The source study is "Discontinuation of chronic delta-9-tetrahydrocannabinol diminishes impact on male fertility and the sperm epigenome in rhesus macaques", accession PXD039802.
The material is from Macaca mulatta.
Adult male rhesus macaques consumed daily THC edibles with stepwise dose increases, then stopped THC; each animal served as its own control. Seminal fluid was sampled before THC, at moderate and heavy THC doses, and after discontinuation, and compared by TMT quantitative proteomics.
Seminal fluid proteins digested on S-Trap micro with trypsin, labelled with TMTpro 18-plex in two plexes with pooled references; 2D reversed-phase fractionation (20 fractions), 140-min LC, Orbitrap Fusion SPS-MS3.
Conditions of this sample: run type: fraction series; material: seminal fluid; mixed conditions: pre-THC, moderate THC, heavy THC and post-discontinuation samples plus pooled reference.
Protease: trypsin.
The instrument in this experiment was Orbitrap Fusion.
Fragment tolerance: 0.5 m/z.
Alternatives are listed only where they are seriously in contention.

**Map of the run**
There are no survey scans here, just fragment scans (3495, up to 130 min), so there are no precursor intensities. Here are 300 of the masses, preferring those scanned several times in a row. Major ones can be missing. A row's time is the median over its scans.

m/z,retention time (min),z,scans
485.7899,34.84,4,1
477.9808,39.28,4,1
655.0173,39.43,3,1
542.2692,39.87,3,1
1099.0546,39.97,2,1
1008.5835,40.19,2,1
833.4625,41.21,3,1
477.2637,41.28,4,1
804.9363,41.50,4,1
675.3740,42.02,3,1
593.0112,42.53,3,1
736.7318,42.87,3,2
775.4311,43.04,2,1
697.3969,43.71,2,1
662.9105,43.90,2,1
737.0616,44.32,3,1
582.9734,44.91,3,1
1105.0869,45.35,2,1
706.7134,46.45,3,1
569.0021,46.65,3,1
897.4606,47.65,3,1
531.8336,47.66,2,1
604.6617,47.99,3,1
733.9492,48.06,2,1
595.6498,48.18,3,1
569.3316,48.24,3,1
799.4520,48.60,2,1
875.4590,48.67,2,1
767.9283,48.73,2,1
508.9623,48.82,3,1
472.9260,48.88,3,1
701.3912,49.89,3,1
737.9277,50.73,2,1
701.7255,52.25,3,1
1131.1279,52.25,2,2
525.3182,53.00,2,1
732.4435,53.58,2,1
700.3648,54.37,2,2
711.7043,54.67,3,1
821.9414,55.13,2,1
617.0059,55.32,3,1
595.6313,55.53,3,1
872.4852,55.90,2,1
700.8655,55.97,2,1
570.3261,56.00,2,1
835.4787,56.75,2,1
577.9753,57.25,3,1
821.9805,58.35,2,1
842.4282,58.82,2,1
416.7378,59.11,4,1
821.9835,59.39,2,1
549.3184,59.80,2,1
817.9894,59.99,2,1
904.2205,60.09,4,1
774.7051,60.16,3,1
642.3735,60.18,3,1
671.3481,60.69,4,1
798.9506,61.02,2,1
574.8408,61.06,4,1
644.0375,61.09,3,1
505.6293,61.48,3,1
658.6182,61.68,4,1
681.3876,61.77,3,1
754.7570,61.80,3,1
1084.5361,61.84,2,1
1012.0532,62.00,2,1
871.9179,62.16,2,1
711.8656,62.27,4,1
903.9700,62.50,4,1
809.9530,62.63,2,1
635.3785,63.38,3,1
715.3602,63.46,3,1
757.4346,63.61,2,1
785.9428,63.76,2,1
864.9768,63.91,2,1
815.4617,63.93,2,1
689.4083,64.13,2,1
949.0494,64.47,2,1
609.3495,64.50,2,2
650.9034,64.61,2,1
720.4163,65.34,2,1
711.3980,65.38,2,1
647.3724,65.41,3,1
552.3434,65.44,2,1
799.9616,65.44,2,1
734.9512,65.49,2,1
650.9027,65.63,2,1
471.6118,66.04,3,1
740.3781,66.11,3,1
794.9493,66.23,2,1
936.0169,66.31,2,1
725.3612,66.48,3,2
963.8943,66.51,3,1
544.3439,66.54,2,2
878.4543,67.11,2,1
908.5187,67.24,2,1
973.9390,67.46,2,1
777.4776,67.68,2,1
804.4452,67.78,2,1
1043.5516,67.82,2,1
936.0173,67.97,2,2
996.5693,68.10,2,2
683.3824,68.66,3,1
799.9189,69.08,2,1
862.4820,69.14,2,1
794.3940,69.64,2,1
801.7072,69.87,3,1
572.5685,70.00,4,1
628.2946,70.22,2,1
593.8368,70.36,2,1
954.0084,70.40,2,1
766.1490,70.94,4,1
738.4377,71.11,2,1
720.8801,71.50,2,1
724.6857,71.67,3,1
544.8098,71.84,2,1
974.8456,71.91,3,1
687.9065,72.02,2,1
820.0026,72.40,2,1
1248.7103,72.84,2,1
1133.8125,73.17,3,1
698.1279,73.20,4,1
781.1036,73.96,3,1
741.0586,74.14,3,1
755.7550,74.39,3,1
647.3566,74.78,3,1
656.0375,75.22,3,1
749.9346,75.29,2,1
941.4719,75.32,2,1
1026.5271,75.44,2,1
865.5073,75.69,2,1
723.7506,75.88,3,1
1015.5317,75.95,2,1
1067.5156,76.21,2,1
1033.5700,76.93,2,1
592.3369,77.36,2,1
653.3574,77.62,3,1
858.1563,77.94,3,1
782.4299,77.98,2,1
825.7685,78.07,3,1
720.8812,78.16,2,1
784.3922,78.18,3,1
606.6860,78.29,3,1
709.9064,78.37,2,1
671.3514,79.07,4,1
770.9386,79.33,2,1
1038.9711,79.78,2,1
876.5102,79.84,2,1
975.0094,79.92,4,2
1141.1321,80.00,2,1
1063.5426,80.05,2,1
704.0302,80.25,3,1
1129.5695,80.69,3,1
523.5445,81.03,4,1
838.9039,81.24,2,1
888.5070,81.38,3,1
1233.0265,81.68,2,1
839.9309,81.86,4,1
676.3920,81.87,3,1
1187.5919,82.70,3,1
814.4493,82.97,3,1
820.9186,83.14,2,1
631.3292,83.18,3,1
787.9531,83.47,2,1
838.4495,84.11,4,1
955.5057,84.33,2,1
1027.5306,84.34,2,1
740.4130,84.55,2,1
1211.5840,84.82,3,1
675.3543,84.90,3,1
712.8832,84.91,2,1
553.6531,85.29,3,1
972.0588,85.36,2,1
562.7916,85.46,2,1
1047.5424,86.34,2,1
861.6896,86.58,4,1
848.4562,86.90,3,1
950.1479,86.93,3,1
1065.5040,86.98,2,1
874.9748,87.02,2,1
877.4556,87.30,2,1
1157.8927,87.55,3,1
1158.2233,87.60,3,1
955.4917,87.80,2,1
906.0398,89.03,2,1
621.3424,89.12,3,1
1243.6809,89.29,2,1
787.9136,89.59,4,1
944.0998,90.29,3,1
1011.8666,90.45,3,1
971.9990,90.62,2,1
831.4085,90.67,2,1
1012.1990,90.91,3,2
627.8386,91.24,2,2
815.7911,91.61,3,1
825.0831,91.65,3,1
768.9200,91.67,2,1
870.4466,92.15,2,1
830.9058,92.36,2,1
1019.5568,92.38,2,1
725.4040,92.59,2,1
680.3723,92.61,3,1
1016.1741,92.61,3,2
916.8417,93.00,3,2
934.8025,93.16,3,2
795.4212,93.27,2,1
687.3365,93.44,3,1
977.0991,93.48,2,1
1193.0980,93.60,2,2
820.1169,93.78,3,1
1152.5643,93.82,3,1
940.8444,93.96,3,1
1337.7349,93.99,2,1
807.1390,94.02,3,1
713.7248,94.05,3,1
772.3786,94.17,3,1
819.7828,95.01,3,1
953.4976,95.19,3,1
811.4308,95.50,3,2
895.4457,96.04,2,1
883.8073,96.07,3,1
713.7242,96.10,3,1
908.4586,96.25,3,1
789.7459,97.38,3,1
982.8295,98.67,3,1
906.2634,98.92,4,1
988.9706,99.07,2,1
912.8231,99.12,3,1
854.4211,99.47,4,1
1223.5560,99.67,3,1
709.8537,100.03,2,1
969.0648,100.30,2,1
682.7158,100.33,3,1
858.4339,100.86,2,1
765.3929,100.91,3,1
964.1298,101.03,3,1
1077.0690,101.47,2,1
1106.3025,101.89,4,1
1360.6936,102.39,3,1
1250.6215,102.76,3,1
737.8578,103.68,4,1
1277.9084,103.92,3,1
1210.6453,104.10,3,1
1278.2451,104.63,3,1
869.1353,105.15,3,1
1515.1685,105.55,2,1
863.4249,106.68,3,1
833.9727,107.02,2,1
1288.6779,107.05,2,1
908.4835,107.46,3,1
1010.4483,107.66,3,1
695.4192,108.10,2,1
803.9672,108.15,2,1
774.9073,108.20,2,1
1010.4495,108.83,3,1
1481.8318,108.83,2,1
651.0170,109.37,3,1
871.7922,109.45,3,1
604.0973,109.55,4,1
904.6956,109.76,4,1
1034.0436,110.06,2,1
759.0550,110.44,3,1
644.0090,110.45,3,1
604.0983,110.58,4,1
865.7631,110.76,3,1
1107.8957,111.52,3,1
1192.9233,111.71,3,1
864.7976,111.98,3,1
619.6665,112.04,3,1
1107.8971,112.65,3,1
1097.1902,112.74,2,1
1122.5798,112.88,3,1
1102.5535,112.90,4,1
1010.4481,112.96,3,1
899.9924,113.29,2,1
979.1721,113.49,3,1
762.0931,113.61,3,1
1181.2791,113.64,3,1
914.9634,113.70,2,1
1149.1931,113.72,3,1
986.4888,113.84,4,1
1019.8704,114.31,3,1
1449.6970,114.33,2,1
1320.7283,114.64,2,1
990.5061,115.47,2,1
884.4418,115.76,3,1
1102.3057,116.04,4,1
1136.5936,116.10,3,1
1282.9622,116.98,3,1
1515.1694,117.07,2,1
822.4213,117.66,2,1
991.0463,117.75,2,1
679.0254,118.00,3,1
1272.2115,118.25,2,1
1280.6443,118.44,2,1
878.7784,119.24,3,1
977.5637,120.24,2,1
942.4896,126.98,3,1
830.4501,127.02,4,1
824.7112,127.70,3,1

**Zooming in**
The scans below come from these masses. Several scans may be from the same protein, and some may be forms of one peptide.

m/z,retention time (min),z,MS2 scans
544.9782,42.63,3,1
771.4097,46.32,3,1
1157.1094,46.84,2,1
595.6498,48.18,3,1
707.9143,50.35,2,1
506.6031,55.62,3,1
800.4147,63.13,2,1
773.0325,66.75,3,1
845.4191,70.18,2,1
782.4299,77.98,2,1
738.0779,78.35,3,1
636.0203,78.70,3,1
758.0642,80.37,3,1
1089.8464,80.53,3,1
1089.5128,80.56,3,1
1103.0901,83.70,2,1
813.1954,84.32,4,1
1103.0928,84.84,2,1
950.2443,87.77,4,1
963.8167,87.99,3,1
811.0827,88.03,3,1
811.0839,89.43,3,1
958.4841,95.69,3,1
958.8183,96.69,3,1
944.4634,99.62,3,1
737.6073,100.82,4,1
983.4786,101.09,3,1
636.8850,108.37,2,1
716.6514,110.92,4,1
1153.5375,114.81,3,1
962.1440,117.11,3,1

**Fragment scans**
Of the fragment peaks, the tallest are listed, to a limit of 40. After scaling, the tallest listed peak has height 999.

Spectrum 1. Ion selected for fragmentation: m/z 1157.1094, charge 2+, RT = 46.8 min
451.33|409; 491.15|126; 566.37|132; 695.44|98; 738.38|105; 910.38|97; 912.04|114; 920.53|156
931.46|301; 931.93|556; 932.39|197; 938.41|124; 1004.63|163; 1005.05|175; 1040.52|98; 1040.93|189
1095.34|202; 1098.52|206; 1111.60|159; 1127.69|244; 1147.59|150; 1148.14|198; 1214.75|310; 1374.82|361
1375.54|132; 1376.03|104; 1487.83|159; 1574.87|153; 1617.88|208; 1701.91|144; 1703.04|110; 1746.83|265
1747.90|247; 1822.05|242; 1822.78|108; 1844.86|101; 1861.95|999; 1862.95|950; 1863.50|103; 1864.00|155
Peptide candidates:
1. (+304.21)-GESC(+57.02)SLC(+57.02)SK(+304.21)EDK(+304.21) selected as M+1	99%
Protein: GLIPR1 like 1 (GLIPR1L1, F7BL97)
Fragment annotation: 451.33 is y1+, 566.37 is y2+, 695.44 is y3+, 1127.69 is y4+, 1214.75 is y5+, 1374.82 is y6+, 1487.83 is y7+, 1574.87 is y8+, 1822.05 is y10+, 738.38 is b4+, 938.41 is b6+, 1098.52 is b7+, 1617.88 is b9+, 1746.83 is b10+, 1861.95 is b11+, 931.93 is b11++, 920.53 is b6-H2O+, 1844.86 is b11-NH3+, 1147.59 is parent-H2O++, 1747.90 is b10+ iso1, 1862.95 is b11+ iso1

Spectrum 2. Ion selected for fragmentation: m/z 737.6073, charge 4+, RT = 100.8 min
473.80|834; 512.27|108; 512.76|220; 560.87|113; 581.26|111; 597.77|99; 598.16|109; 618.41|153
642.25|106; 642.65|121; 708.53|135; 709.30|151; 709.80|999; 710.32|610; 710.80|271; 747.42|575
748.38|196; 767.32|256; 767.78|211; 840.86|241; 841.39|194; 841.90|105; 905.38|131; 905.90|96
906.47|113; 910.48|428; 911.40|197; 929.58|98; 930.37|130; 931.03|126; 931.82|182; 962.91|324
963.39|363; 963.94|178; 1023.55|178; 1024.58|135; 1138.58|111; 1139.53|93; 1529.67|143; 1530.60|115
Peptide candidates:
1. (+304.21)-ALEEYLDEFDPC(+57.02)HC(+57.02)RPC(+57.02)K(+304.21)	99%
Protein: Complement component C7 (C7, A0A1D5Q0A8)
Fragment annotation: 1024.58 is y5+, 581.26 is y6++, 709.80 is y8++, 767.32 is y9++, 840.86 is y10++, 905.38 is y11++, 963.39 is y12++, 642.65 is y12+++, 618.41 is b3+, 747.42 is b4+, 910.48 is b5+, 1023.55 is b6+, 1138.58 is b7+, 1529.67 is b10+, 512.27 is b6++ or y9+++, 748.38 is b4+ iso1, 911.40 is b5+ iso1, 1139.53 is b7+ iso1, 1530.60 is b10+ iso1

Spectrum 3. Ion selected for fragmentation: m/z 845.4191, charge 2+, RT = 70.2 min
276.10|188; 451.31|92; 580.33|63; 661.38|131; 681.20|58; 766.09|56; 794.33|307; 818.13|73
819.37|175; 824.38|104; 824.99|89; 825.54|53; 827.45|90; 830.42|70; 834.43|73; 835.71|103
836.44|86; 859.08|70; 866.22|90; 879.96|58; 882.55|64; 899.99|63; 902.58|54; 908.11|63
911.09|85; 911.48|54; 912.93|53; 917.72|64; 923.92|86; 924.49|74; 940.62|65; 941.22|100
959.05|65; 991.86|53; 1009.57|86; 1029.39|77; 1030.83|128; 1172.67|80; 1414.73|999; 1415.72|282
Peptide candidates:
1. (+304.21)-SVAVYGQYGGQPC(+57.02)	80%
Protein: Complement component C7 (C7, A0A1D5Q0A8), if the peptide is right
Fragment annotation: 276.10 is y2+, 681.20 is y6+, 866.22 is y8+, 1029.39 is y9+, 661.38 is b4+, 824.38 is b5+, 1009.57 is b7+, 1172.67 is b8+, 1414.73 is b11+, 836.44 is parent-H2O++, 1415.72 is b11+ iso1

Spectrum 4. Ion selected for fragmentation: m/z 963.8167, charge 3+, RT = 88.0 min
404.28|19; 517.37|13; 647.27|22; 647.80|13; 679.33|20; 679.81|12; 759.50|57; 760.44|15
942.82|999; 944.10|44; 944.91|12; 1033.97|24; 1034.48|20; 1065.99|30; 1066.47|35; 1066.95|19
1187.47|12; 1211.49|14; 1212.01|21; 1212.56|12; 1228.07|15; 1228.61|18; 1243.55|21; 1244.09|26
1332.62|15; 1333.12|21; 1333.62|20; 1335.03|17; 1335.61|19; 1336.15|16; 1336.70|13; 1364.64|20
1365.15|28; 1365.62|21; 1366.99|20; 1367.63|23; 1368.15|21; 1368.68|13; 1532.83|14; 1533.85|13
Peptide candidates:
1. (+304.21)-VIIEPGMPLYDREYC(+57.02)NAEIM(+15.99)R	90%
Protein: a variant or close relative of Inactive ribonuclease-like protein 9 (RNASE9, Q7YRH3)
Fragment annotation: 679.33 is y10++, 1066.47 is y17++, 1243.55 is y20++, 759.50 is b4+, 1532.83 is b11+, 760.44 is b4+ iso1, 1533.85 is b11+ iso1

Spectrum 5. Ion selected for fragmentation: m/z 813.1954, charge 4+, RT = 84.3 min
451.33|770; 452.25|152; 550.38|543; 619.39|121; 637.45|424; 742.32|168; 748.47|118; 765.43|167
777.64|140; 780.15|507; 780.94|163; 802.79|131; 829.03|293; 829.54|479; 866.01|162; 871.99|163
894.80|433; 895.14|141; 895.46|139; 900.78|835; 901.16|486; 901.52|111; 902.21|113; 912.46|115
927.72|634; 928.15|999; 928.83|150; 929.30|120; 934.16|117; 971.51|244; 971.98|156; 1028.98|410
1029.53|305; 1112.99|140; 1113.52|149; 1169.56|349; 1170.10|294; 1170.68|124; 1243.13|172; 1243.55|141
Peptide candidates:
1. (+304.21)-SQVEPADYK(+304.21)ADEDPALFQSVK(+304.21)	99%
Protein: Phosphatidylinositol transfer protein beta isoform (PITPNB, F7G7C4)
Fragment annotation: 451.33 is y1+, 550.38 is y2+, 637.45 is y3+, 765.43 is y4+, 912.46 is y5+, 802.79 is y16+++, 619.39 is b3+, 971.51 is b12++, 1113.52 is b15++, 1169.56 is b16++, 895.46 is y5-NH3+, 748.47 is b4+ or y4-NH3+, 1028.98 is b13++ or y13++, 452.25 is y1+ iso1

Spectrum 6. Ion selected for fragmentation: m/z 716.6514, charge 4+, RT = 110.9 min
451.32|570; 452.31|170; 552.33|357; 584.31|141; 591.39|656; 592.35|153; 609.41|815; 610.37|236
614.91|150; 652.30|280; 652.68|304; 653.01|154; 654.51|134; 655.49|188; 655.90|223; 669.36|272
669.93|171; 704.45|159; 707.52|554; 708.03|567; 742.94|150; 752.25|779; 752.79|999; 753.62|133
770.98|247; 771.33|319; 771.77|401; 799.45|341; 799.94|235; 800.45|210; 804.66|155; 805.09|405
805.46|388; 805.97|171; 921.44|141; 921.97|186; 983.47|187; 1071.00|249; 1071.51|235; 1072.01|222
Peptide candidates: no reliable match

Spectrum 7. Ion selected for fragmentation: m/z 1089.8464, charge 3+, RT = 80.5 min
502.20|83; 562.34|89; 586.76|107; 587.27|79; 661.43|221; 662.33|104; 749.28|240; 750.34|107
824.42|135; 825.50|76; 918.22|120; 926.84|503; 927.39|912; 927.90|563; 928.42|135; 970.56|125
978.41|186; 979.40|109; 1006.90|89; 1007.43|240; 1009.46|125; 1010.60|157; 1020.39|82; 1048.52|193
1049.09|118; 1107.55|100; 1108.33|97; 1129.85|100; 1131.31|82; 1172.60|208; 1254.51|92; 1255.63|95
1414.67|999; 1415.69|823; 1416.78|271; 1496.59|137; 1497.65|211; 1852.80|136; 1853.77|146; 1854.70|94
Peptide candidates:
1. (+304.21)-SVAVYGQYGGQPC(+57.02)VGNAFETQSC(+57.02)EPTR selected as M+1	35%
2. (+304.21)-SVAVYGQYGGQPC(+57.02)VGN(+0.98)AFETQSC(+57.02)EPTR	25%
3. (+304.21)-SVAVYGQYGGQ(+0.98)PC(+57.02)VGNAFETQSC(+57.02)EPTR	20%
Protein: Complement component C7 (C7, A0A1D5Q0A8), if the peptide is right
Fragment annotation, taking the likeliest candidate: 502.20 is y4+, 749.28 is y6+, 978.41 is y8+, 1107.55 is y9+, 1254.51 is y10+, 1496.59 is y13+, 1852.80 is y16+, 927.39 is y16++, 1129.85 is y20++, 562.34 is b3+, 661.43 is b4+, 824.42 is b5+, 1009.46 is b7+, 1172.60 is b8+, 586.76 is b8++, 1414.67 is b11+, 1007.43 is b17++, 1010.60 is y18-H2O++, 750.34 is y6+ iso1, 825.50 is b5+ iso1, 979.40 is y8+ iso1, 1415.69 is b11+ iso1, 1853.77 is y16+ iso1

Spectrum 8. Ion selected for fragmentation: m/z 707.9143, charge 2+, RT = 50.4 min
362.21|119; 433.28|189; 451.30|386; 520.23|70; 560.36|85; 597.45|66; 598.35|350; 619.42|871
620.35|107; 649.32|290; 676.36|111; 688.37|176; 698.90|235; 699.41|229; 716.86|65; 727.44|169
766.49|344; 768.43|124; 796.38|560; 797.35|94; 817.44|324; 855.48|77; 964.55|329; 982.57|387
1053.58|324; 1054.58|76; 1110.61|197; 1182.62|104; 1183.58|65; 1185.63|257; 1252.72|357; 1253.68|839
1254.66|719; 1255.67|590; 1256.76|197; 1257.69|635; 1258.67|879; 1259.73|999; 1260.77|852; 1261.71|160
Peptide candidates:
1. (+304.21)-QSEFPAK(+304.21)	85%
Protein: Apolipoprotein C-I, basic form (APOC1B, H9FNA4)
Fragment annotation: 451.30 is y1+, 619.42 is y3+, 766.49 is y4+, 982.57 is y6+, 433.28 is b1+, 520.23 is b2+, 649.32 is b3+, 796.38 is b4+, 964.55 is b6+, 768.43 is a4+, 698.90 is parent-H2O++, 620.35 is y3+ iso1, 797.35 is b4+ iso1

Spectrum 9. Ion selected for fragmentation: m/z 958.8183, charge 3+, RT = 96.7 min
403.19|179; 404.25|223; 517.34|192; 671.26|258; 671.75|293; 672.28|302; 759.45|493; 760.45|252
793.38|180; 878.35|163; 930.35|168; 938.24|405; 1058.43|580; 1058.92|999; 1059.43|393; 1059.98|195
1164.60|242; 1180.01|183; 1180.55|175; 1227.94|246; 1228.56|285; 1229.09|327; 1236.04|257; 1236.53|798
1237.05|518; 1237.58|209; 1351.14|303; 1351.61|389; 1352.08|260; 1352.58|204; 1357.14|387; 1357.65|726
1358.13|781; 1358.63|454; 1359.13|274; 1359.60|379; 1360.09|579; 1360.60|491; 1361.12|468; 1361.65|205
Peptide candidates:
1. (+304.21)-VIIEPGMPLYDREYC(+57.02)N(+0.98)AEIMR	25%
Protein: a variant or close relative of Inactive ribonuclease-like protein 9 (RNASE9, Q7YRH3), if the peptide is right
Fragment annotation: 672.28 is y10++, 1058.92 is y17++, 1180.01 is y19++, 1236.53 is y20++, 404.25 is b1+, 517.34 is b2+, 759.45 is b4+, 1229.09 is b18++, 1351.14 is b20++, 760.45 is b4+ iso1

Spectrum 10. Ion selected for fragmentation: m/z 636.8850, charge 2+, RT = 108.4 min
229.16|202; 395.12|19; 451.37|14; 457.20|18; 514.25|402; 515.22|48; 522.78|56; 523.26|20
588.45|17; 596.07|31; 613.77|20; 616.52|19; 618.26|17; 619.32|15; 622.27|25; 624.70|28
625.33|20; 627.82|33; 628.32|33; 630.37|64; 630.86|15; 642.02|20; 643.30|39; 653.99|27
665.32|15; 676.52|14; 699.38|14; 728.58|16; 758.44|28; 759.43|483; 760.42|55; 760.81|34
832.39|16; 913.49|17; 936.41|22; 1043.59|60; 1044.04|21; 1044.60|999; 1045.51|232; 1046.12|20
Peptide candidates:
1. (+304.21)-VIIEPGMPL	98%
Protein: Inactive ribonuclease-like protein 9 (RNASE9, Q7YRH3)
Fragment annotation: 229.16 is y2+, 514.25 is y5+, 643.30 is y6+, 630.37 is b3+, 759.43 is b4+, 1044.60 is b7+, 625.33 is y6-H2O+, 627.82 is parent-H2O++, 515.22 is y5+ iso1, 760.42 is b4+ iso1, 1045.51 is b7+ iso1

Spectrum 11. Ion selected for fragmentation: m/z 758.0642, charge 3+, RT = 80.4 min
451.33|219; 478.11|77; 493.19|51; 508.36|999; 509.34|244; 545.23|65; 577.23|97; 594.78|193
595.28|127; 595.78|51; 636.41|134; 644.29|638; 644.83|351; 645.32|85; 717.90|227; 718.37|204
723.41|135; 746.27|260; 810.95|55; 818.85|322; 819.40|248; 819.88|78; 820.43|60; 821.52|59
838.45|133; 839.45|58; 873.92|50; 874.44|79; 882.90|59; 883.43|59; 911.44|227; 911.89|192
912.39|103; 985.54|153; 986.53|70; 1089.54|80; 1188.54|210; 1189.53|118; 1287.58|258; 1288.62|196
Peptide candidates:
1. (+304.21)-YQYNTDVVFDSQGK(+304.21)	99%
Protein: Pantetheinase (EGK_15340, G7MQC4)
Fragment annotation: 451.33 is y1+, 508.36 is y2+, 636.41 is y3+, 723.41 is y4+, 838.45 is y5+, 985.54 is y6+, 493.19 is y6++, 1089.54 is b6+, 545.23 is b6++, 1188.54 is b7+, 594.78 is b7++, 1287.58 is b8+, 644.29 is b8++, 717.90 is b9++, 818.85 is b11++, 882.90 is b12++, 911.44 is b13++, 873.92 is b12-H2O++, 509.34 is y2+ iso1, 839.45 is y5+ iso1, 986.53 is y6+ iso1, 1189.53 is b7+ iso1, 1288.62 is b8+ iso1

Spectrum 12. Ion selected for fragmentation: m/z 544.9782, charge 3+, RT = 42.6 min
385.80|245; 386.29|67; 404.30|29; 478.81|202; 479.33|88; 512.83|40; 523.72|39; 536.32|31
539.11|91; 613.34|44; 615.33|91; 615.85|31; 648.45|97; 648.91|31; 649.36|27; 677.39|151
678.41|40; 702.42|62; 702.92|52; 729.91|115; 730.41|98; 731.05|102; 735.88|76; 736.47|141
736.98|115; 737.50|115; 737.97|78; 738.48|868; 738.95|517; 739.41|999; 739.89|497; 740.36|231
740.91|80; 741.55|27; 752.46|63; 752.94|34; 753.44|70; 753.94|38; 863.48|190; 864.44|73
Peptide candidates:
1. (+304.21)-VGSEADK(+304.21)YR	55%
Protein: Fibrinogen gamma chain (EGK_16177, F6UYY8), if the peptide is right
Fragment annotation: 478.81 is y5++, 615.33 is y8++, 404.30 is b1+, 677.39 is b4+, 863.48 is b6+, 648.45 is b7++, 729.91 is b8++, 752.46 is y3-H2O+, 753.44 is y3-NH3+, 385.80 is y3++ or y7-H2O+++, 539.11 is parent-H2O+++, 678.41 is b4+ iso1, 864.44 is b6+ iso1

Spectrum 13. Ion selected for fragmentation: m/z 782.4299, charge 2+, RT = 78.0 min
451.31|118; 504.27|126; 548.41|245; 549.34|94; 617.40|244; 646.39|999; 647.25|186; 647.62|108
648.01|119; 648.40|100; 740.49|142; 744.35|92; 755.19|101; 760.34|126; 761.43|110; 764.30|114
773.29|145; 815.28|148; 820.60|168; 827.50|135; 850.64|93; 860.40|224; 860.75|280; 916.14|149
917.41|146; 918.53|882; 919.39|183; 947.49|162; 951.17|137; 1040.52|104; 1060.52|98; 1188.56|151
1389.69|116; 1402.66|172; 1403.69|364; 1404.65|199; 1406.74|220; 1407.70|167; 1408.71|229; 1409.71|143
Peptide candidates:
1. (+304.21)-AQIWDTAGLER	99%
Protein: a variant or close relative of small monomeric GTPase (RAB11B, A0A5F7Z7J0)
Fragment annotation: 646.39 is y6+, 761.43 is y7+, 947.49 is y8+, 1060.52 is y9+, 1188.56 is y10+, 504.27 is b2+, 617.40 is b3+, 918.53 is b5+, 1389.69 is b10+, 744.35 is y7-NH3+, 773.29 is parent-H2O++, 647.25 is y6+ iso1, 919.39 is b5+ iso1

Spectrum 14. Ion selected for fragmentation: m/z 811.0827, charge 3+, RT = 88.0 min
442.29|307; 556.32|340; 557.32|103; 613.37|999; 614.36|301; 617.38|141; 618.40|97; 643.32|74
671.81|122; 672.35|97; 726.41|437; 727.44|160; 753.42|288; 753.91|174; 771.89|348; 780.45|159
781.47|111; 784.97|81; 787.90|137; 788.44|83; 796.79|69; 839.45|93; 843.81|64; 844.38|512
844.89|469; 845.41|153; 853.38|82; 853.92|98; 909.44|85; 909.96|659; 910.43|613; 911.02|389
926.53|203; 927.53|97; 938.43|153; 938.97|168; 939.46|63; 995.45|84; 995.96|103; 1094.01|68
Peptide candidates:
1. (+304.21)-NVVYTC(+57.02)N(+0.98)EGYSLIGNPVAR	65%
2. (+304.21)-N(+0.98)VVYTC(+57.02)NEGYSLIGNPVAR	20%
The fragments leave the site open.
Protein: Complement component C7 (C7, A0A1D5Q0A8)
Fragment annotation, taking the likeliest candidate: 442.29 is y4+, 556.32 is y5+, 613.37 is y6+, 726.41 is y7+, 839.45 is y8+, 926.53 is y9+, 617.38 is b3+, 780.45 is b4+, 643.32 is b8++, 671.81 is b9++, 753.42 is b10++, 796.79 is b11++, 853.38 is b12++, 909.96 is b13++, 938.43 is b14++, 995.96 is b15++, 1094.01 is b17++, 787.90 is b11-H2O++, 844.38 is b12-H2O++, 557.32 is y5+ iso1, 614.36 is y6+ iso1, 727.44 is y7+ iso1, 927.53 is y9+ iso1

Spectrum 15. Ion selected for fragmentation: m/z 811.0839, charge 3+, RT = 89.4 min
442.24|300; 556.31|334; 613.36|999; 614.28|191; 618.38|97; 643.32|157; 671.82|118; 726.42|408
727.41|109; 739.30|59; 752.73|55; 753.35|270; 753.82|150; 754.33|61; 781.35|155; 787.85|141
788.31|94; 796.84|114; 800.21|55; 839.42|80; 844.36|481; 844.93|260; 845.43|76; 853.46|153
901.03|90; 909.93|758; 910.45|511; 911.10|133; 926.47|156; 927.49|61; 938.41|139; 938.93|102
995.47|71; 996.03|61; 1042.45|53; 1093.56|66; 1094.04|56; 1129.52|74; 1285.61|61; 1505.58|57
Peptide candidates:
1. (+304.21)-N(+0.98)VVYTC(+57.02)NEGYSLIGNPVAR	95%
Protein: Complement component C7 (C7, A0A1D5Q0A8)
Fragment annotation: 442.24 is y4+, 556.31 is y5+, 613.36 is y6+, 726.42 is y7+, 839.42 is y8+, 926.47 is y9+, 618.38 is b3+, 781.35 is b4+, 1042.45 is b6+, 1285.61 is b8+, 643.32 is b8++, 671.82 is b9++, 1505.58 is b10+, 753.35 is b10++, 796.84 is b11++, 853.46 is b12++, 909.93 is b13++, 938.41 is b14++, 995.47 is b15++, 1093.56 is b17++, 787.85 is b11-H2O++, 844.36 is b12-H2O++, 901.03 is b13-H2O++, 614.28 is y6+ iso1, 727.41 is y7+ iso1, 927.49 is y9+ iso1

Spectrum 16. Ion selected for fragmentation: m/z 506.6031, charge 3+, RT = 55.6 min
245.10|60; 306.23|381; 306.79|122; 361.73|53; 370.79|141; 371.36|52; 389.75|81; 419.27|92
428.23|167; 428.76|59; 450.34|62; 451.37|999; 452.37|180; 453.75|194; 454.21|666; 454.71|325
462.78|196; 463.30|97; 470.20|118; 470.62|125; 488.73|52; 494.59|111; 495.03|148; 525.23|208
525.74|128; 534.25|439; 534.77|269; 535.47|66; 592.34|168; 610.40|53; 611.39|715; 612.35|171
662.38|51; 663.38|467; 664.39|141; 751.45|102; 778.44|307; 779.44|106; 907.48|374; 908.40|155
Peptide candidates:
1. (+304.21)-TWADEC(+57.02)K(+304.21)	99%
Protein: GLIPR1 like 1 (GLIPR1L1, F7BL97)
Fragment annotation: 451.37 is y1+, 611.39 is y2+, 306.23 is y2++, 370.79 is y3++, 428.23 is y4++, 592.34 is b2+, 663.38 is b3+, 778.44 is b4+, 389.75 is b4++, 907.48 is b5+, 454.21 is b5++, 534.25 is b6++, 419.27 is y4-H2O++, 525.23 is b6-H2O++, 452.37 is y1+ iso1, 612.35 is y2+ iso1, 664.39 is b3+ iso1, 779.44 is b4+ iso1, 908.40 is b5+ iso1

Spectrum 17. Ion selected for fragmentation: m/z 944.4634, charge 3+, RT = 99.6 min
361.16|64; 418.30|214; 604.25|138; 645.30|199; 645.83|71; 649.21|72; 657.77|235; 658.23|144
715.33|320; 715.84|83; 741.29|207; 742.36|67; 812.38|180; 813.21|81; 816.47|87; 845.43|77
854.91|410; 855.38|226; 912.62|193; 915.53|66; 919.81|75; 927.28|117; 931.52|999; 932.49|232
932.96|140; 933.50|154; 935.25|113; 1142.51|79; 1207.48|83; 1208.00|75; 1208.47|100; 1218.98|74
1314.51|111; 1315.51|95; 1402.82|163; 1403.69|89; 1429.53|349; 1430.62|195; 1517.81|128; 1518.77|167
Peptide candidates:
1. (+304.21)-IPSITDPNFIN(+0.98)NC(+57.02)LDAHNEWR	95%
Protein: GLIPR1 like 1 (GLIPR1L1, F7BL97)
Fragment annotation: 361.16 is y2+, 604.25 is y4+, 741.29 is y5+, 812.38 is y6+, 927.28 is y7+, 1314.51 is y10+, 657.77 is y10++, 1429.53 is y11+, 715.33 is y11++, 845.43 is y13++, 1207.48 is y20++, 418.30 is b1+, 816.47 is b5+, 931.52 is b6+, 1142.51 is b8+, 645.30 is b9++, 1402.82 is b10+, 1517.81 is b11+, 742.36 is y5+ iso1, 813.21 is y6+ iso1, 932.49 is b6+ iso1, 1315.51 is y10+ iso1, 1403.69 is b10+ iso1, 1430.62 is y11+ iso1

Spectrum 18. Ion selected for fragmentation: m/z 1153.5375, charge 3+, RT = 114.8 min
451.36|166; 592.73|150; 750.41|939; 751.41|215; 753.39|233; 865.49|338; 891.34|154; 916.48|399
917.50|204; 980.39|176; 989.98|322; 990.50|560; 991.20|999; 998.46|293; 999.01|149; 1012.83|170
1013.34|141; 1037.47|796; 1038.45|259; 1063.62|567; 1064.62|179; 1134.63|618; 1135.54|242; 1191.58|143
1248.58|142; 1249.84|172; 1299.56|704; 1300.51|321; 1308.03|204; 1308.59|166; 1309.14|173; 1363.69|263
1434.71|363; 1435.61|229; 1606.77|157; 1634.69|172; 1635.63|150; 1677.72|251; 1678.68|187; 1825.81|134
Peptide candidates:
1. (+304.21)-LTYAYFAGGDAGDAFDGYDFGDDPSDK(+304.21)	99%
Protein: Fibrinogen gamma chain (EGK_16177, F6UYY8)
Fragment annotation: 451.36 is y1+, 750.41 is y4+, 865.49 is y5+, 980.39 is y6+, 1037.47 is y7+, 592.73 is y8++, 1299.56 is y9+, 1634.69 is y12+, 891.34 is y13++, 1012.83 is y16++, 753.39 is b4+, 916.48 is b5+, 1063.62 is b6+, 1191.58 is b8+, 1248.58 is b9+, 1363.69 is b10+, 1434.71 is b11+, 1606.77 is b13+, 1677.72 is b14+, 999.01 is b17++, 989.98 is b17-H2O++, 1134.63 is b7+ or y19++, 751.41 is y4+ iso1, 917.50 is b5+ iso1, 1038.45 is y7+ iso1, 1064.62 is b6+ iso1, 1300.51 is y9+ iso1, 1435.61 is b11+ iso1, 1635.63 is y12+ iso1, 1678.68 is b14+ iso1

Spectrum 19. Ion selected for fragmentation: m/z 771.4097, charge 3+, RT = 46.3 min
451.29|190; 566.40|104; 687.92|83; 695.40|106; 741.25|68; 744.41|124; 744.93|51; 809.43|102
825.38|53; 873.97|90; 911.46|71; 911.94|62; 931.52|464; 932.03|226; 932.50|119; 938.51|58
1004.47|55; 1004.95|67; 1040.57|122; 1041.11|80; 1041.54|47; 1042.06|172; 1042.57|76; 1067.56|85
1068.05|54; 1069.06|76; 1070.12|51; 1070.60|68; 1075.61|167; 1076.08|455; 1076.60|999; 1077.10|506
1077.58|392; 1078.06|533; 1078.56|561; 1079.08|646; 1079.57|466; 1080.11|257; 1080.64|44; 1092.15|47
Peptide candidates:
1. (+304.21)-GESC(+57.02)SLC(+57.02)SK(+304.21)EDK(+304.21)	90%
Protein: GLIPR1 like 1 (GLIPR1L1, F7BL97)
Fragment annotation: 451.29 is y1+, 566.40 is y2+, 695.40 is y3+, 687.92 is y6++, 744.41 is y7++, 911.46 is y10++, 825.38 is b5+, 938.51 is b6+, 809.43 is b9++, 873.97 is b10++, 931.52 is b11++

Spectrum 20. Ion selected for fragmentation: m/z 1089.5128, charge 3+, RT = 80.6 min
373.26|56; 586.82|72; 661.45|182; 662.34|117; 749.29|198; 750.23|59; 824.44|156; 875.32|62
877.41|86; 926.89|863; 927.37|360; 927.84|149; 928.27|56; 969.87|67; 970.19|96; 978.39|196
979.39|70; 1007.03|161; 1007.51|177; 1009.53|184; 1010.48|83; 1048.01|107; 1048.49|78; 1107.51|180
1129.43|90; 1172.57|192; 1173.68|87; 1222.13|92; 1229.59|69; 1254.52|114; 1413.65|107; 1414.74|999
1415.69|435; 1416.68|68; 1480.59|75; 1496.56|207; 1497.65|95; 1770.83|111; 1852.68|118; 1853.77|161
Peptide candidates:
1. (+304.21)-SVAVYGQYGGQPC(+57.02)VGNAFETQSC(+57.02)EPTR	99%
Protein: Complement component C7 (C7, A0A1D5Q0A8)
Fragment annotation: 373.26 is y3+, 749.29 is y6+, 877.41 is y7+, 978.39 is y8+, 1107.51 is y9+, 1254.52 is y10+, 1496.56 is y13+, 1852.68 is y16+, 926.89 is y16++, 1048.01 is y19++, 1129.43 is y20++, 1222.13 is y22++, 661.45 is b4+, 824.44 is b5+, 1009.53 is b7+, 1172.57 is b8+, 586.82 is b8++, 1229.59 is b9+, 1414.74 is b11+, 1770.83 is b14+, 1007.03 is b17++, 750.23 is y6+ iso1, 979.39 is y8+ iso1, 1010.48 is b7+ iso1, 1173.68 is b8+ iso1, 1415.69 is b11+ iso1, 1497.65 is y13+ iso1, 1853.77 is y16+ iso1

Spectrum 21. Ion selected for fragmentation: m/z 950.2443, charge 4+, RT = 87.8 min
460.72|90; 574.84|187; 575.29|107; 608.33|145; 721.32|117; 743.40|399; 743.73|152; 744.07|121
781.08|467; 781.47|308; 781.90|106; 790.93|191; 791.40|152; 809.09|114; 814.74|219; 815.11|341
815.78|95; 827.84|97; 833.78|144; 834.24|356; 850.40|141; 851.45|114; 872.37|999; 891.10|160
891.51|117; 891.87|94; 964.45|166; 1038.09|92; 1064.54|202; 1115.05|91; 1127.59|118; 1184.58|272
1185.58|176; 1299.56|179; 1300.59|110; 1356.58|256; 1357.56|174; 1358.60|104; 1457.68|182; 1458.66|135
Peptide candidates:
1. (+304.21)-RPSC(+57.02)DIDK(+304.21)PPPNIELTGN(+0.98)GYNELTGQFR	85%
Protein: Complement component C7 (C7, A0A1D5Q0A8)
Fragment annotation: 608.33 is y5+, 721.32 is y6+, 850.40 is y7+, 964.45 is y8+, 1127.59 is y9+, 1184.58 is y10+, 1299.56 is y11+, 1356.58 is y12+, 1457.68 is y13+, 460.72 is b5++, 574.84 is b7++, 790.93 is b8++, 1115.05 is b14++, 743.40 is b14+++, 781.08 is b15+++, 815.11 is b16+++, 834.24 is b17+++, 872.37 is b18+++, 1185.58 is y10+ iso1, 1300.59 is y11+ iso1, 1357.56 is y12+ iso1, 1458.66 is y13+ iso1

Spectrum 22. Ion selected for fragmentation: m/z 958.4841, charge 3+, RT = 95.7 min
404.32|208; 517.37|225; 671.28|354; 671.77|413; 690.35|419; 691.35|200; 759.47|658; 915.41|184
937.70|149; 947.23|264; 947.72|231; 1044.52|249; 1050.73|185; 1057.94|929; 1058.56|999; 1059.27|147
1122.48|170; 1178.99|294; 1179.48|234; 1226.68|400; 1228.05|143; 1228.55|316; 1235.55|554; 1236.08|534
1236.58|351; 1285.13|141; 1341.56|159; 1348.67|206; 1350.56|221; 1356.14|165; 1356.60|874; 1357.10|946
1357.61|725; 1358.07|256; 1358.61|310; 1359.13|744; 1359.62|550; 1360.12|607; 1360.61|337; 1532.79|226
Against scan 4, this peptide measures about 16.00 Da lighter. Recurring here: that scan's b4+ and b11+. Moved by the same mass, divided by the ion's charge: that scan's y10++ to 671.77, y20++ to 1235.55.
Peptide candidates:
1. (+304.21)-VIIEPGMPLYDREYC(+57.02)NAEIMR	90%
Protein: a variant or close relative of Inactive ribonuclease-like protein 9 (RNASE9, Q7YRH3)
Fragment annotation: 1341.56 is y10+, 671.77 is y10++, 915.41 is y14++, 1057.94 is y17++, 1122.48 is y18++, 1178.99 is y19++, 1235.55 is y20++, 404.32 is b1+, 517.37 is b2+, 759.47 is b4+, 1044.52 is b7+, 1532.79 is b11+, 1228.55 is b18++, 1285.13 is b19++, 1350.56 is b20++

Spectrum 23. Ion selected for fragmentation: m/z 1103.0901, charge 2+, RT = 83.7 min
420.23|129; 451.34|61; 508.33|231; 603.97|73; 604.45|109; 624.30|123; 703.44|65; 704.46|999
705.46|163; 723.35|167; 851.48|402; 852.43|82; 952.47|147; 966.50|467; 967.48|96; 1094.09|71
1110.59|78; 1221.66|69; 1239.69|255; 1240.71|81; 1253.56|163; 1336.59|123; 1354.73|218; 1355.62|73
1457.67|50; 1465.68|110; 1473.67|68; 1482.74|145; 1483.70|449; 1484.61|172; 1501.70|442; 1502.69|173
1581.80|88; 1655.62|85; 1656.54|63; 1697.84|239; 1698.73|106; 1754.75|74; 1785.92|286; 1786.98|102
Peptide candidates:
1. (+304.21)-DGFVQDEGTTFPVGK(+304.21)	99%
Protein: Complement component C7 (C7, A0A1D5Q0A8)
Fragment annotation: 451.34 is y1+, 508.33 is y2+, 704.46 is y4+, 952.47 is y6+, 1110.59 is y8+, 1239.69 is y9+, 1354.73 is y10+, 1482.74 is y11+, 1581.80 is y12+, 1785.92 is y14+, 420.23 is b1+, 624.30 is b3+, 723.35 is b4+, 966.50 is b6+, 1253.56 is b9+, 1501.70 is b11+, 1697.84 is b13+, 1754.75 is b14+, 1221.66 is y9-H2O+, 1465.68 is y11-NH3+, 1336.59 is b10-H2O+, 1483.70 is b11-H2O+, 1473.67 is a11+, 851.48 is y5+ or b5+, 1094.09 is parent-H2O++, 967.48 is b6+ iso1, 1240.71 is y9+ iso1, 1355.62 is y10+ iso1, 1484.61 is b11-H2O+ iso1, 1502.69 is b11+ iso1, 1698.73 is b13+ iso1, 1786.98 is y14+ iso1

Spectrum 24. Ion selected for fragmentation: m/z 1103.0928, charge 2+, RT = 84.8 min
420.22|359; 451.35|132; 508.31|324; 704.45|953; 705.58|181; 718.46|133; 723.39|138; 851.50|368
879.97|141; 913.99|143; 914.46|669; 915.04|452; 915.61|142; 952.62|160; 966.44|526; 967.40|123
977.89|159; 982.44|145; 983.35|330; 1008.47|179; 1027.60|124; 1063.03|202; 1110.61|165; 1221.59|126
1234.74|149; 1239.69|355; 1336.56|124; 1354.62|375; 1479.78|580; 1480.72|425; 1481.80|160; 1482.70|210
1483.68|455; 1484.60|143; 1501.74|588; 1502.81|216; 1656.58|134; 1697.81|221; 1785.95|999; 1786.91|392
The same precursor as scan 23. The peaks in common include scan 23's y1+, y2+, y4+, y6+, y8+, y9+, y11+ and y14+.
Peptide candidates:
1. (+304.21)-DGFVQDEGTTFPVGK(+304.21)	99%
Protein: Complement component C7 (C7, A0A1D5Q0A8)
Fragment annotation: 451.35 is y1+, 508.31 is y2+, 704.45 is y4+, 851.50 is y5+, 952.62 is y6+, 1110.61 is y8+, 1239.69 is y9+, 1482.70 is y11+, 1785.95 is y14+, 420.22 is b1+, 723.39 is b4+, 966.44 is b6+, 1501.74 is b11+, 1697.81 is b13+, 1221.59 is y9-H2O+, 1336.56 is b10-H2O+, 1483.68 is b11-H2O+, 1354.62 is y10+ or b10+, 705.58 is y4+ iso1, 967.40 is b6+ iso1, 1484.60 is b11-H2O+ iso1, 1502.81 is b11+ iso1, 1786.91 is y14+ iso1

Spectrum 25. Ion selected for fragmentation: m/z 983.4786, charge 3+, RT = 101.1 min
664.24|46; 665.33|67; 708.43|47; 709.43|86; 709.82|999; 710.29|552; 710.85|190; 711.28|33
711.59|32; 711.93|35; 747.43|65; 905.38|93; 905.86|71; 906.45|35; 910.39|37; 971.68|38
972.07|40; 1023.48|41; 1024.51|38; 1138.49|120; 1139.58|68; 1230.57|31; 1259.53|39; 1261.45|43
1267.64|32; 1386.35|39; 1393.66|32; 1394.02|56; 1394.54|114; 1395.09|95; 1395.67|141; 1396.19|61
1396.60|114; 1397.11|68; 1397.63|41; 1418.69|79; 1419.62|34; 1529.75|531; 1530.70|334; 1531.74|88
Peptide candidates:
1. (+304.21)-ALEEYLDEFDPC(+57.02)HC(+57.02)RPC(+57.02)K(+304.21) selected as M+1	90%
Protein: Complement component C7 (C7, A0A1D5Q0A8)
Fragment annotation: 708.43 is y3+, 1418.69 is y8+, 709.82 is y8++, 905.38 is y11++, 747.43 is b4+, 910.39 is b5+, 1023.48 is b6+, 1138.49 is b7+, 1267.64 is b8+, 1529.75 is b10+, 1139.58 is b7+ iso1, 1419.62 is y8+ iso1, 1530.70 is b10+ iso1

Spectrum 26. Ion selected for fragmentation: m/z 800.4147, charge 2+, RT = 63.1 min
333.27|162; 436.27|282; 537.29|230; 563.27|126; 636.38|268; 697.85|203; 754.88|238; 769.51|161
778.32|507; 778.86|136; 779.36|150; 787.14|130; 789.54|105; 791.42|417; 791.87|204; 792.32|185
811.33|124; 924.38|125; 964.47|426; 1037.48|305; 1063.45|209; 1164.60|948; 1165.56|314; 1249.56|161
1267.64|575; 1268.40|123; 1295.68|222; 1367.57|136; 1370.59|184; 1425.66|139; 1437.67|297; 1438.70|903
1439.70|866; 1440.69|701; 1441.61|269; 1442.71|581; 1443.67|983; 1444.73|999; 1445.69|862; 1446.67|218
Peptide candidates:
1. (+304.21)-MTVC(+57.02)QLTEGTR	99%
Protein: Ribonuclease A-domain domain-containing protein (EGK_17949, G7MWR0)
Fragment annotation: 333.27 is y3+, 563.27 is y5+, 964.47 is y8+, 1063.45 is y9+, 1164.60 is y10+, 436.27 is b1+, 537.29 is b2+, 636.38 is b3+, 924.38 is b5+, 1037.48 is b6+, 1267.64 is b8+, 1425.66 is b10+, 778.32 is b4-H2O+, 1249.56 is b8-H2O+, 791.42 is parent-H2O++, 1165.56 is y10+ iso1

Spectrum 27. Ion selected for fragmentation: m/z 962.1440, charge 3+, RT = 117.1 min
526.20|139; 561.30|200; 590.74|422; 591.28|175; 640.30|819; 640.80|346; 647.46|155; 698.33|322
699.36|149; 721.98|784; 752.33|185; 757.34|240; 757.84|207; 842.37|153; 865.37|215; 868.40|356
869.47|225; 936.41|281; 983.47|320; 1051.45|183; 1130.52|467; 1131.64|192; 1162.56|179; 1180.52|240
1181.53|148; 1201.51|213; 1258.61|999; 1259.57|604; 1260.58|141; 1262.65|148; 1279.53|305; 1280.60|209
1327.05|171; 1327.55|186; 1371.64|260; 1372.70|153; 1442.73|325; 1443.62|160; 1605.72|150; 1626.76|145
Peptide candidates:
1. (+304.21)-MSDNLADEVYALGAFDGLHTVEGR	99%
Protein: Pantetheinase (EGK_15340, G7MQC4)
Fragment annotation: 561.30 is y5+, 698.33 is y6+, 868.40 is y8+, 983.47 is y9+, 1130.52 is y10+, 1201.51 is y11+, 1258.61 is y12+, 1371.64 is y13+, 1442.73 is y14+, 721.98 is y14++, 1605.72 is y15+, 752.33 is b4+, 865.37 is b5+, 936.41 is b6+, 1051.45 is b7+, 526.20 is b7++, 1180.52 is b8+, 590.74 is b8++, 1279.53 is b9+, 640.30 is b9++, 757.34 is b11++, 1626.76 is b12+, 842.37 is b13++, 1327.55 is b22++, 1162.56 is b19++ or b8-H2O+, 1262.65 is b21++ or b9-NH3+, 699.36 is y6+ iso1, 869.47 is y8+ iso1, 1131.64 is y10+ iso1, 1259.57 is y12+ iso1, 1280.60 is b9+ iso1, 1372.70 is y13+ iso1, 1443.62 is y14+ iso1

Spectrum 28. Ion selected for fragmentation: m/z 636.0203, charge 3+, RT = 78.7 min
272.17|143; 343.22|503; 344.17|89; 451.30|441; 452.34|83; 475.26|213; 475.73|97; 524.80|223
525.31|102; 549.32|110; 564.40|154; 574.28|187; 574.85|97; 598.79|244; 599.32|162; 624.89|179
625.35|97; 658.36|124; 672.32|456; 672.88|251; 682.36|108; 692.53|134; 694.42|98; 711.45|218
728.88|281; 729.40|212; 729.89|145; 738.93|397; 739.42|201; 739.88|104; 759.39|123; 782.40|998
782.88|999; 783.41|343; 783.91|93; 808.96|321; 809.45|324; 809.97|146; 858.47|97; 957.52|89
Peptide candidates:
1. (+304.21)-AM(+15.99)GAAQVVVTDLSAPR	90%
Protein: Sorbitol dehydrogenase (SORD, F6XVN0)
Fragment annotation: 272.17 is y2+, 343.22 is y3+, 658.36 is y6+, 759.39 is y7+, 858.47 is y8+, 957.52 is y9+, 692.53 is y14++, 524.80 is b8++, 574.28 is b9++, 624.89 is b10++, 682.36 is b11++, 738.93 is b12++, 782.88 is b13++, 808.96 is b14-H2O++, 694.42 is a5+

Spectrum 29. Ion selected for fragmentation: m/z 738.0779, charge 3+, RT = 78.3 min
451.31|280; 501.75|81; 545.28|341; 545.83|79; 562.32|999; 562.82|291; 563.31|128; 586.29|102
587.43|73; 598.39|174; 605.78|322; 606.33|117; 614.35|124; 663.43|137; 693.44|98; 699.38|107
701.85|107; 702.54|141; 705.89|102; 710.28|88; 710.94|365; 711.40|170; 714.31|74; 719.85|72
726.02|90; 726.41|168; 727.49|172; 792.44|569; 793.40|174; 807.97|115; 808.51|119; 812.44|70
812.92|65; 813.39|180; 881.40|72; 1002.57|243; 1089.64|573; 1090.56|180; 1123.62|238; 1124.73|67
Peptide candidates:
1. (+304.21)-ASSIEPLSPGNQEFK(+304.21)	99%
Protein: Pantetheinase (EGK_15340, G7MQC4)
Fragment annotation: 451.31 is y1+, 598.39 is y2+, 727.49 is y3+, 1123.62 is y7+, 562.32 is y7++, 605.78 is y8++, 710.94 is y10++, 663.43 is b4+, 792.44 is b5+, 1002.57 is b7+, 501.75 is b7++, 1089.64 is b8+, 545.28 is b8++, 807.97 is b13++, 881.40 is b14++, 701.85 is y10-H2O++, 793.40 is b5+ iso1, 1090.56 is b8+ iso1, 1124.73 is y7+ iso1

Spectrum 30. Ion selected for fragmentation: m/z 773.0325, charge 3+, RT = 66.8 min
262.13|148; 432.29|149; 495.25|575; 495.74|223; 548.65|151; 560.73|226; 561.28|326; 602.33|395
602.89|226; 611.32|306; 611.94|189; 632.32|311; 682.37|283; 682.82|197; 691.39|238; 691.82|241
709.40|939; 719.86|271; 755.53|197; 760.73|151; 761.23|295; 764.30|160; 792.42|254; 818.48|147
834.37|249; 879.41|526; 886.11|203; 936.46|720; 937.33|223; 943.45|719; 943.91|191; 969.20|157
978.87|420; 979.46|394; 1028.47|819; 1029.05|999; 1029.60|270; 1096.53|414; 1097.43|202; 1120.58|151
Peptide candidates:
1. (+304.21)-HVFSVDMTC(+57.02)GSC(+57.02)AEAVSR	99%
Protein: Copper transport protein ATOX1 (ATOX1, H9Z3B8)
Fragment annotation: 262.13 is y2+, 432.29 is y4+, 561.28 is y5+, 632.32 is y6+, 792.42 is y7+, 879.41 is y8+, 936.46 is y9+, 1096.53 is y10+, 548.65 is y10++, 495.25 is b6++, 1120.58 is b7+, 560.73 is b7++, 611.32 is b8++, 691.82 is b9++, 719.86 is b10++, 943.45 is b14++, 978.87 is b15++, 1028.47 is b16++, 682.37 is b9-H2O++, 834.37 is b12-H2O++, 937.33 is y9+ iso1, 1097.43 is y10+ iso1

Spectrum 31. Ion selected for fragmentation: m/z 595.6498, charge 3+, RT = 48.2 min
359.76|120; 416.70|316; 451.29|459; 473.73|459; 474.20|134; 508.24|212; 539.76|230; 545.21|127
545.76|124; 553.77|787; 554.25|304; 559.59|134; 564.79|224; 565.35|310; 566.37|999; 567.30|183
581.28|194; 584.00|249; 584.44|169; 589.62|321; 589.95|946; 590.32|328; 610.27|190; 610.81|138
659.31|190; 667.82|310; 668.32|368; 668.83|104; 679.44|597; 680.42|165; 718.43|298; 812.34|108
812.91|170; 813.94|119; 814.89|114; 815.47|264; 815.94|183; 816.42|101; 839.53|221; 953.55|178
Peptide candidates:
1. (+304.21)-FEHNNC(+57.02)LDK(+304.21)	99%
Protein: GLIPR1 like 1 (GLIPR1L1, F7BL97)
Fragment annotation: 451.29 is y1+, 566.37 is y2+, 679.44 is y3+, 839.53 is y4+, 953.55 is y5+, 581.28 is b2+, 718.43 is b3+, 359.76 is b3++, 416.70 is b4++, 473.73 is b5++, 553.77 is b6++, 610.27 is b7++, 667.82 is b8++ or y8++, 589.95 is parent-H2O+++, 567.30 is y2+ iso1, 680.42 is y3+ iso1

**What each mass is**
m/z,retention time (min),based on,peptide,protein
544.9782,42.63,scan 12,(+304.21)-VGSEADK(+304.21)YR (uncertain),"Fibrinogen gamma chain (F6UYY8), if the peptide is right"
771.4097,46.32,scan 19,(+304.21)-GESC(+57.02)SLC(+57.02)SK(+304.21)EDK(+304.21),GLIPR1L1
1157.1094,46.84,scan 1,(+304.21)-GESC(+57.02)SLC(+57.02)SK(+304.21)EDK(+304.21) selected as M+1,GLIPR1L1
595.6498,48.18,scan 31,(+304.21)-FEHNNC(+57.02)LDK(+304.21),GLIPR1L1
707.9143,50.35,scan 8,(+304.21)-QSEFPAK(+304.21),APOC1B
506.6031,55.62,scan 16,(+304.21)-TWADEC(+57.02)K(+304.21),GLIPR1L1
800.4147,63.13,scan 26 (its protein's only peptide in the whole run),(+304.21)-MTVC(+57.02)QLTEGTR,Ribonuclease A-domain domain-containing protein (G7MWR0) (rests on one peptide)
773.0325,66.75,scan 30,(+304.21)-HVFSVDMTC(+57.02)GSC(+57.02)AEAVSR,ATOX1
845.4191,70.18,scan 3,(+304.21)-SVAVYGQYGGQPC(+57.02) (uncertain),"Complement component C7 (A0A1D5Q0A8), if the peptide is right"
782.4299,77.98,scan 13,(+304.21)-AQIWDTAGLER,a variant or close relative of RAB11B
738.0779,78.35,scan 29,(+304.21)-ASSIEPLSPGNQEFK(+304.21),Pantetheinase (G7MQC4)
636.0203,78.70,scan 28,(+304.21)-AM(+15.99)GAAQVVVTDLSAPR,SORD
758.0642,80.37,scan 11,(+304.21)-YQYNTDVVFDSQGK(+304.21),Pantetheinase (G7MQC4)
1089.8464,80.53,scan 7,(+304.21)-SVAVYGQYGGQPC(+57.02)VGNAFETQSC(+57.02)EPTR selected as M+1 (only a guess),"Complement component C7 (A0A1D5Q0A8), if the peptide is right"
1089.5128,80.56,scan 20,(+304.21)-SVAVYGQYGGQPC(+57.02)VGNAFETQSC(+57.02)EPTR,Complement component C7 (A0A1D5Q0A8)
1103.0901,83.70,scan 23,(+304.21)-DGFVQDEGTTFPVGK(+304.21),Complement component C7 (A0A1D5Q0A8)
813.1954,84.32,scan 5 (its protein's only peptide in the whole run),(+304.21)-SQVEPADYK(+304.21)ADEDPALFQSVK(+304.21),PITPNB (rests on one peptide)
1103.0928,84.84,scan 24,(+304.21)-DGFVQDEGTTFPVGK(+304.21),Complement component C7 (A0A1D5Q0A8)
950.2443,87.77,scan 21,(+304.21)-RPSC(+57.02)DIDK(+304.21)PPPNIELTGN(+0.98)GYNELTGQFR,Complement component C7 (A0A1D5Q0A8)
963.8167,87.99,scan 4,(+304.21)-VIIEPGMPLYDREYC(+57.02)NAEIM(+15.99)R,a variant or close relative of RNASE9
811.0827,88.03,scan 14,(+304.21)-NVVYTC(+57.02)N(+0.98)EGYSLIGNPVAR (site uncertain),Complement component C7 (A0A1D5Q0A8)
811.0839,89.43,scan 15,(+304.21)-N(+0.98)VVYTC(+57.02)NEGYSLIGNPVAR,Complement component C7 (A0A1D5Q0A8)
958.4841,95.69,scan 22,(+304.21)-VIIEPGMPLYDREYC(+57.02)NAEIMR,a variant or close relative of RNASE9
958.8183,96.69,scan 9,(+304.21)-VIIEPGMPLYDREYC(+57.02)N(+0.98)AEIMR (only a guess),"a variant or close relative of RNASE9, if the peptide is right"
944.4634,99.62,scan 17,(+304.21)-IPSITDPNFIN(+0.98)NC(+57.02)LDAHNEWR,GLIPR1L1
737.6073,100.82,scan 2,(+304.21)-ALEEYLDEFDPC(+57.02)HC(+57.02)RPC(+57.02)K(+304.21),Complement component C7 (A0A1D5Q0A8)
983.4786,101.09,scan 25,(+304.21)-ALEEYLDEFDPC(+57.02)HC(+57.02)RPC(+57.02)K(+304.21) selected as M+1,Complement component C7 (A0A1D5Q0A8)
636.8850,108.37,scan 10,(+304.21)-VIIEPGMPL,RNASE9
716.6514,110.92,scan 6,unknown,-
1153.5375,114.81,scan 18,(+304.21)-LTYAYFAGGDAGDAFDGYDFGDDPSDK(+304.21),Fibrinogen gamma chain (F6UYY8)
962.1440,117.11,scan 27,(+304.21)-MSDNLADEVYALGAFDGLHTVEGR,Pantetheinase (G7MQC4)

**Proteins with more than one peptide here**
- Scans 1, 16, 17, 19 and 31: 4 peptides of GLIPR1 like 1 (GLIPR1L1, F7BL97). These scans cover residues 23-43, 68-83 and 184-195 of its 240 residues.
- Scans 2, 14, 15, 20, 21, 23, 24 and 25: 5 peptides of Complement component C7 (C7, A0A1D5Q0A8). These scans cover residues 63-89, 137-164, 456-473 and 591-624 of its 855 residues. Scans 3 and 7 may belong here too.
- Scans 4, 10 and 22: 2 peptides of Inactive ribonuclease-like protein 9 (RNASE9, Q7YRH3) or of its close relatives. Scan 9 may belong here too.
- Scans 11, 27 and 29: 3 peptides of Pantetheinase (EGK_15340, G7MQC4). These scans cover residues 158-171, 320-334 and 369-392 of its 513 residues.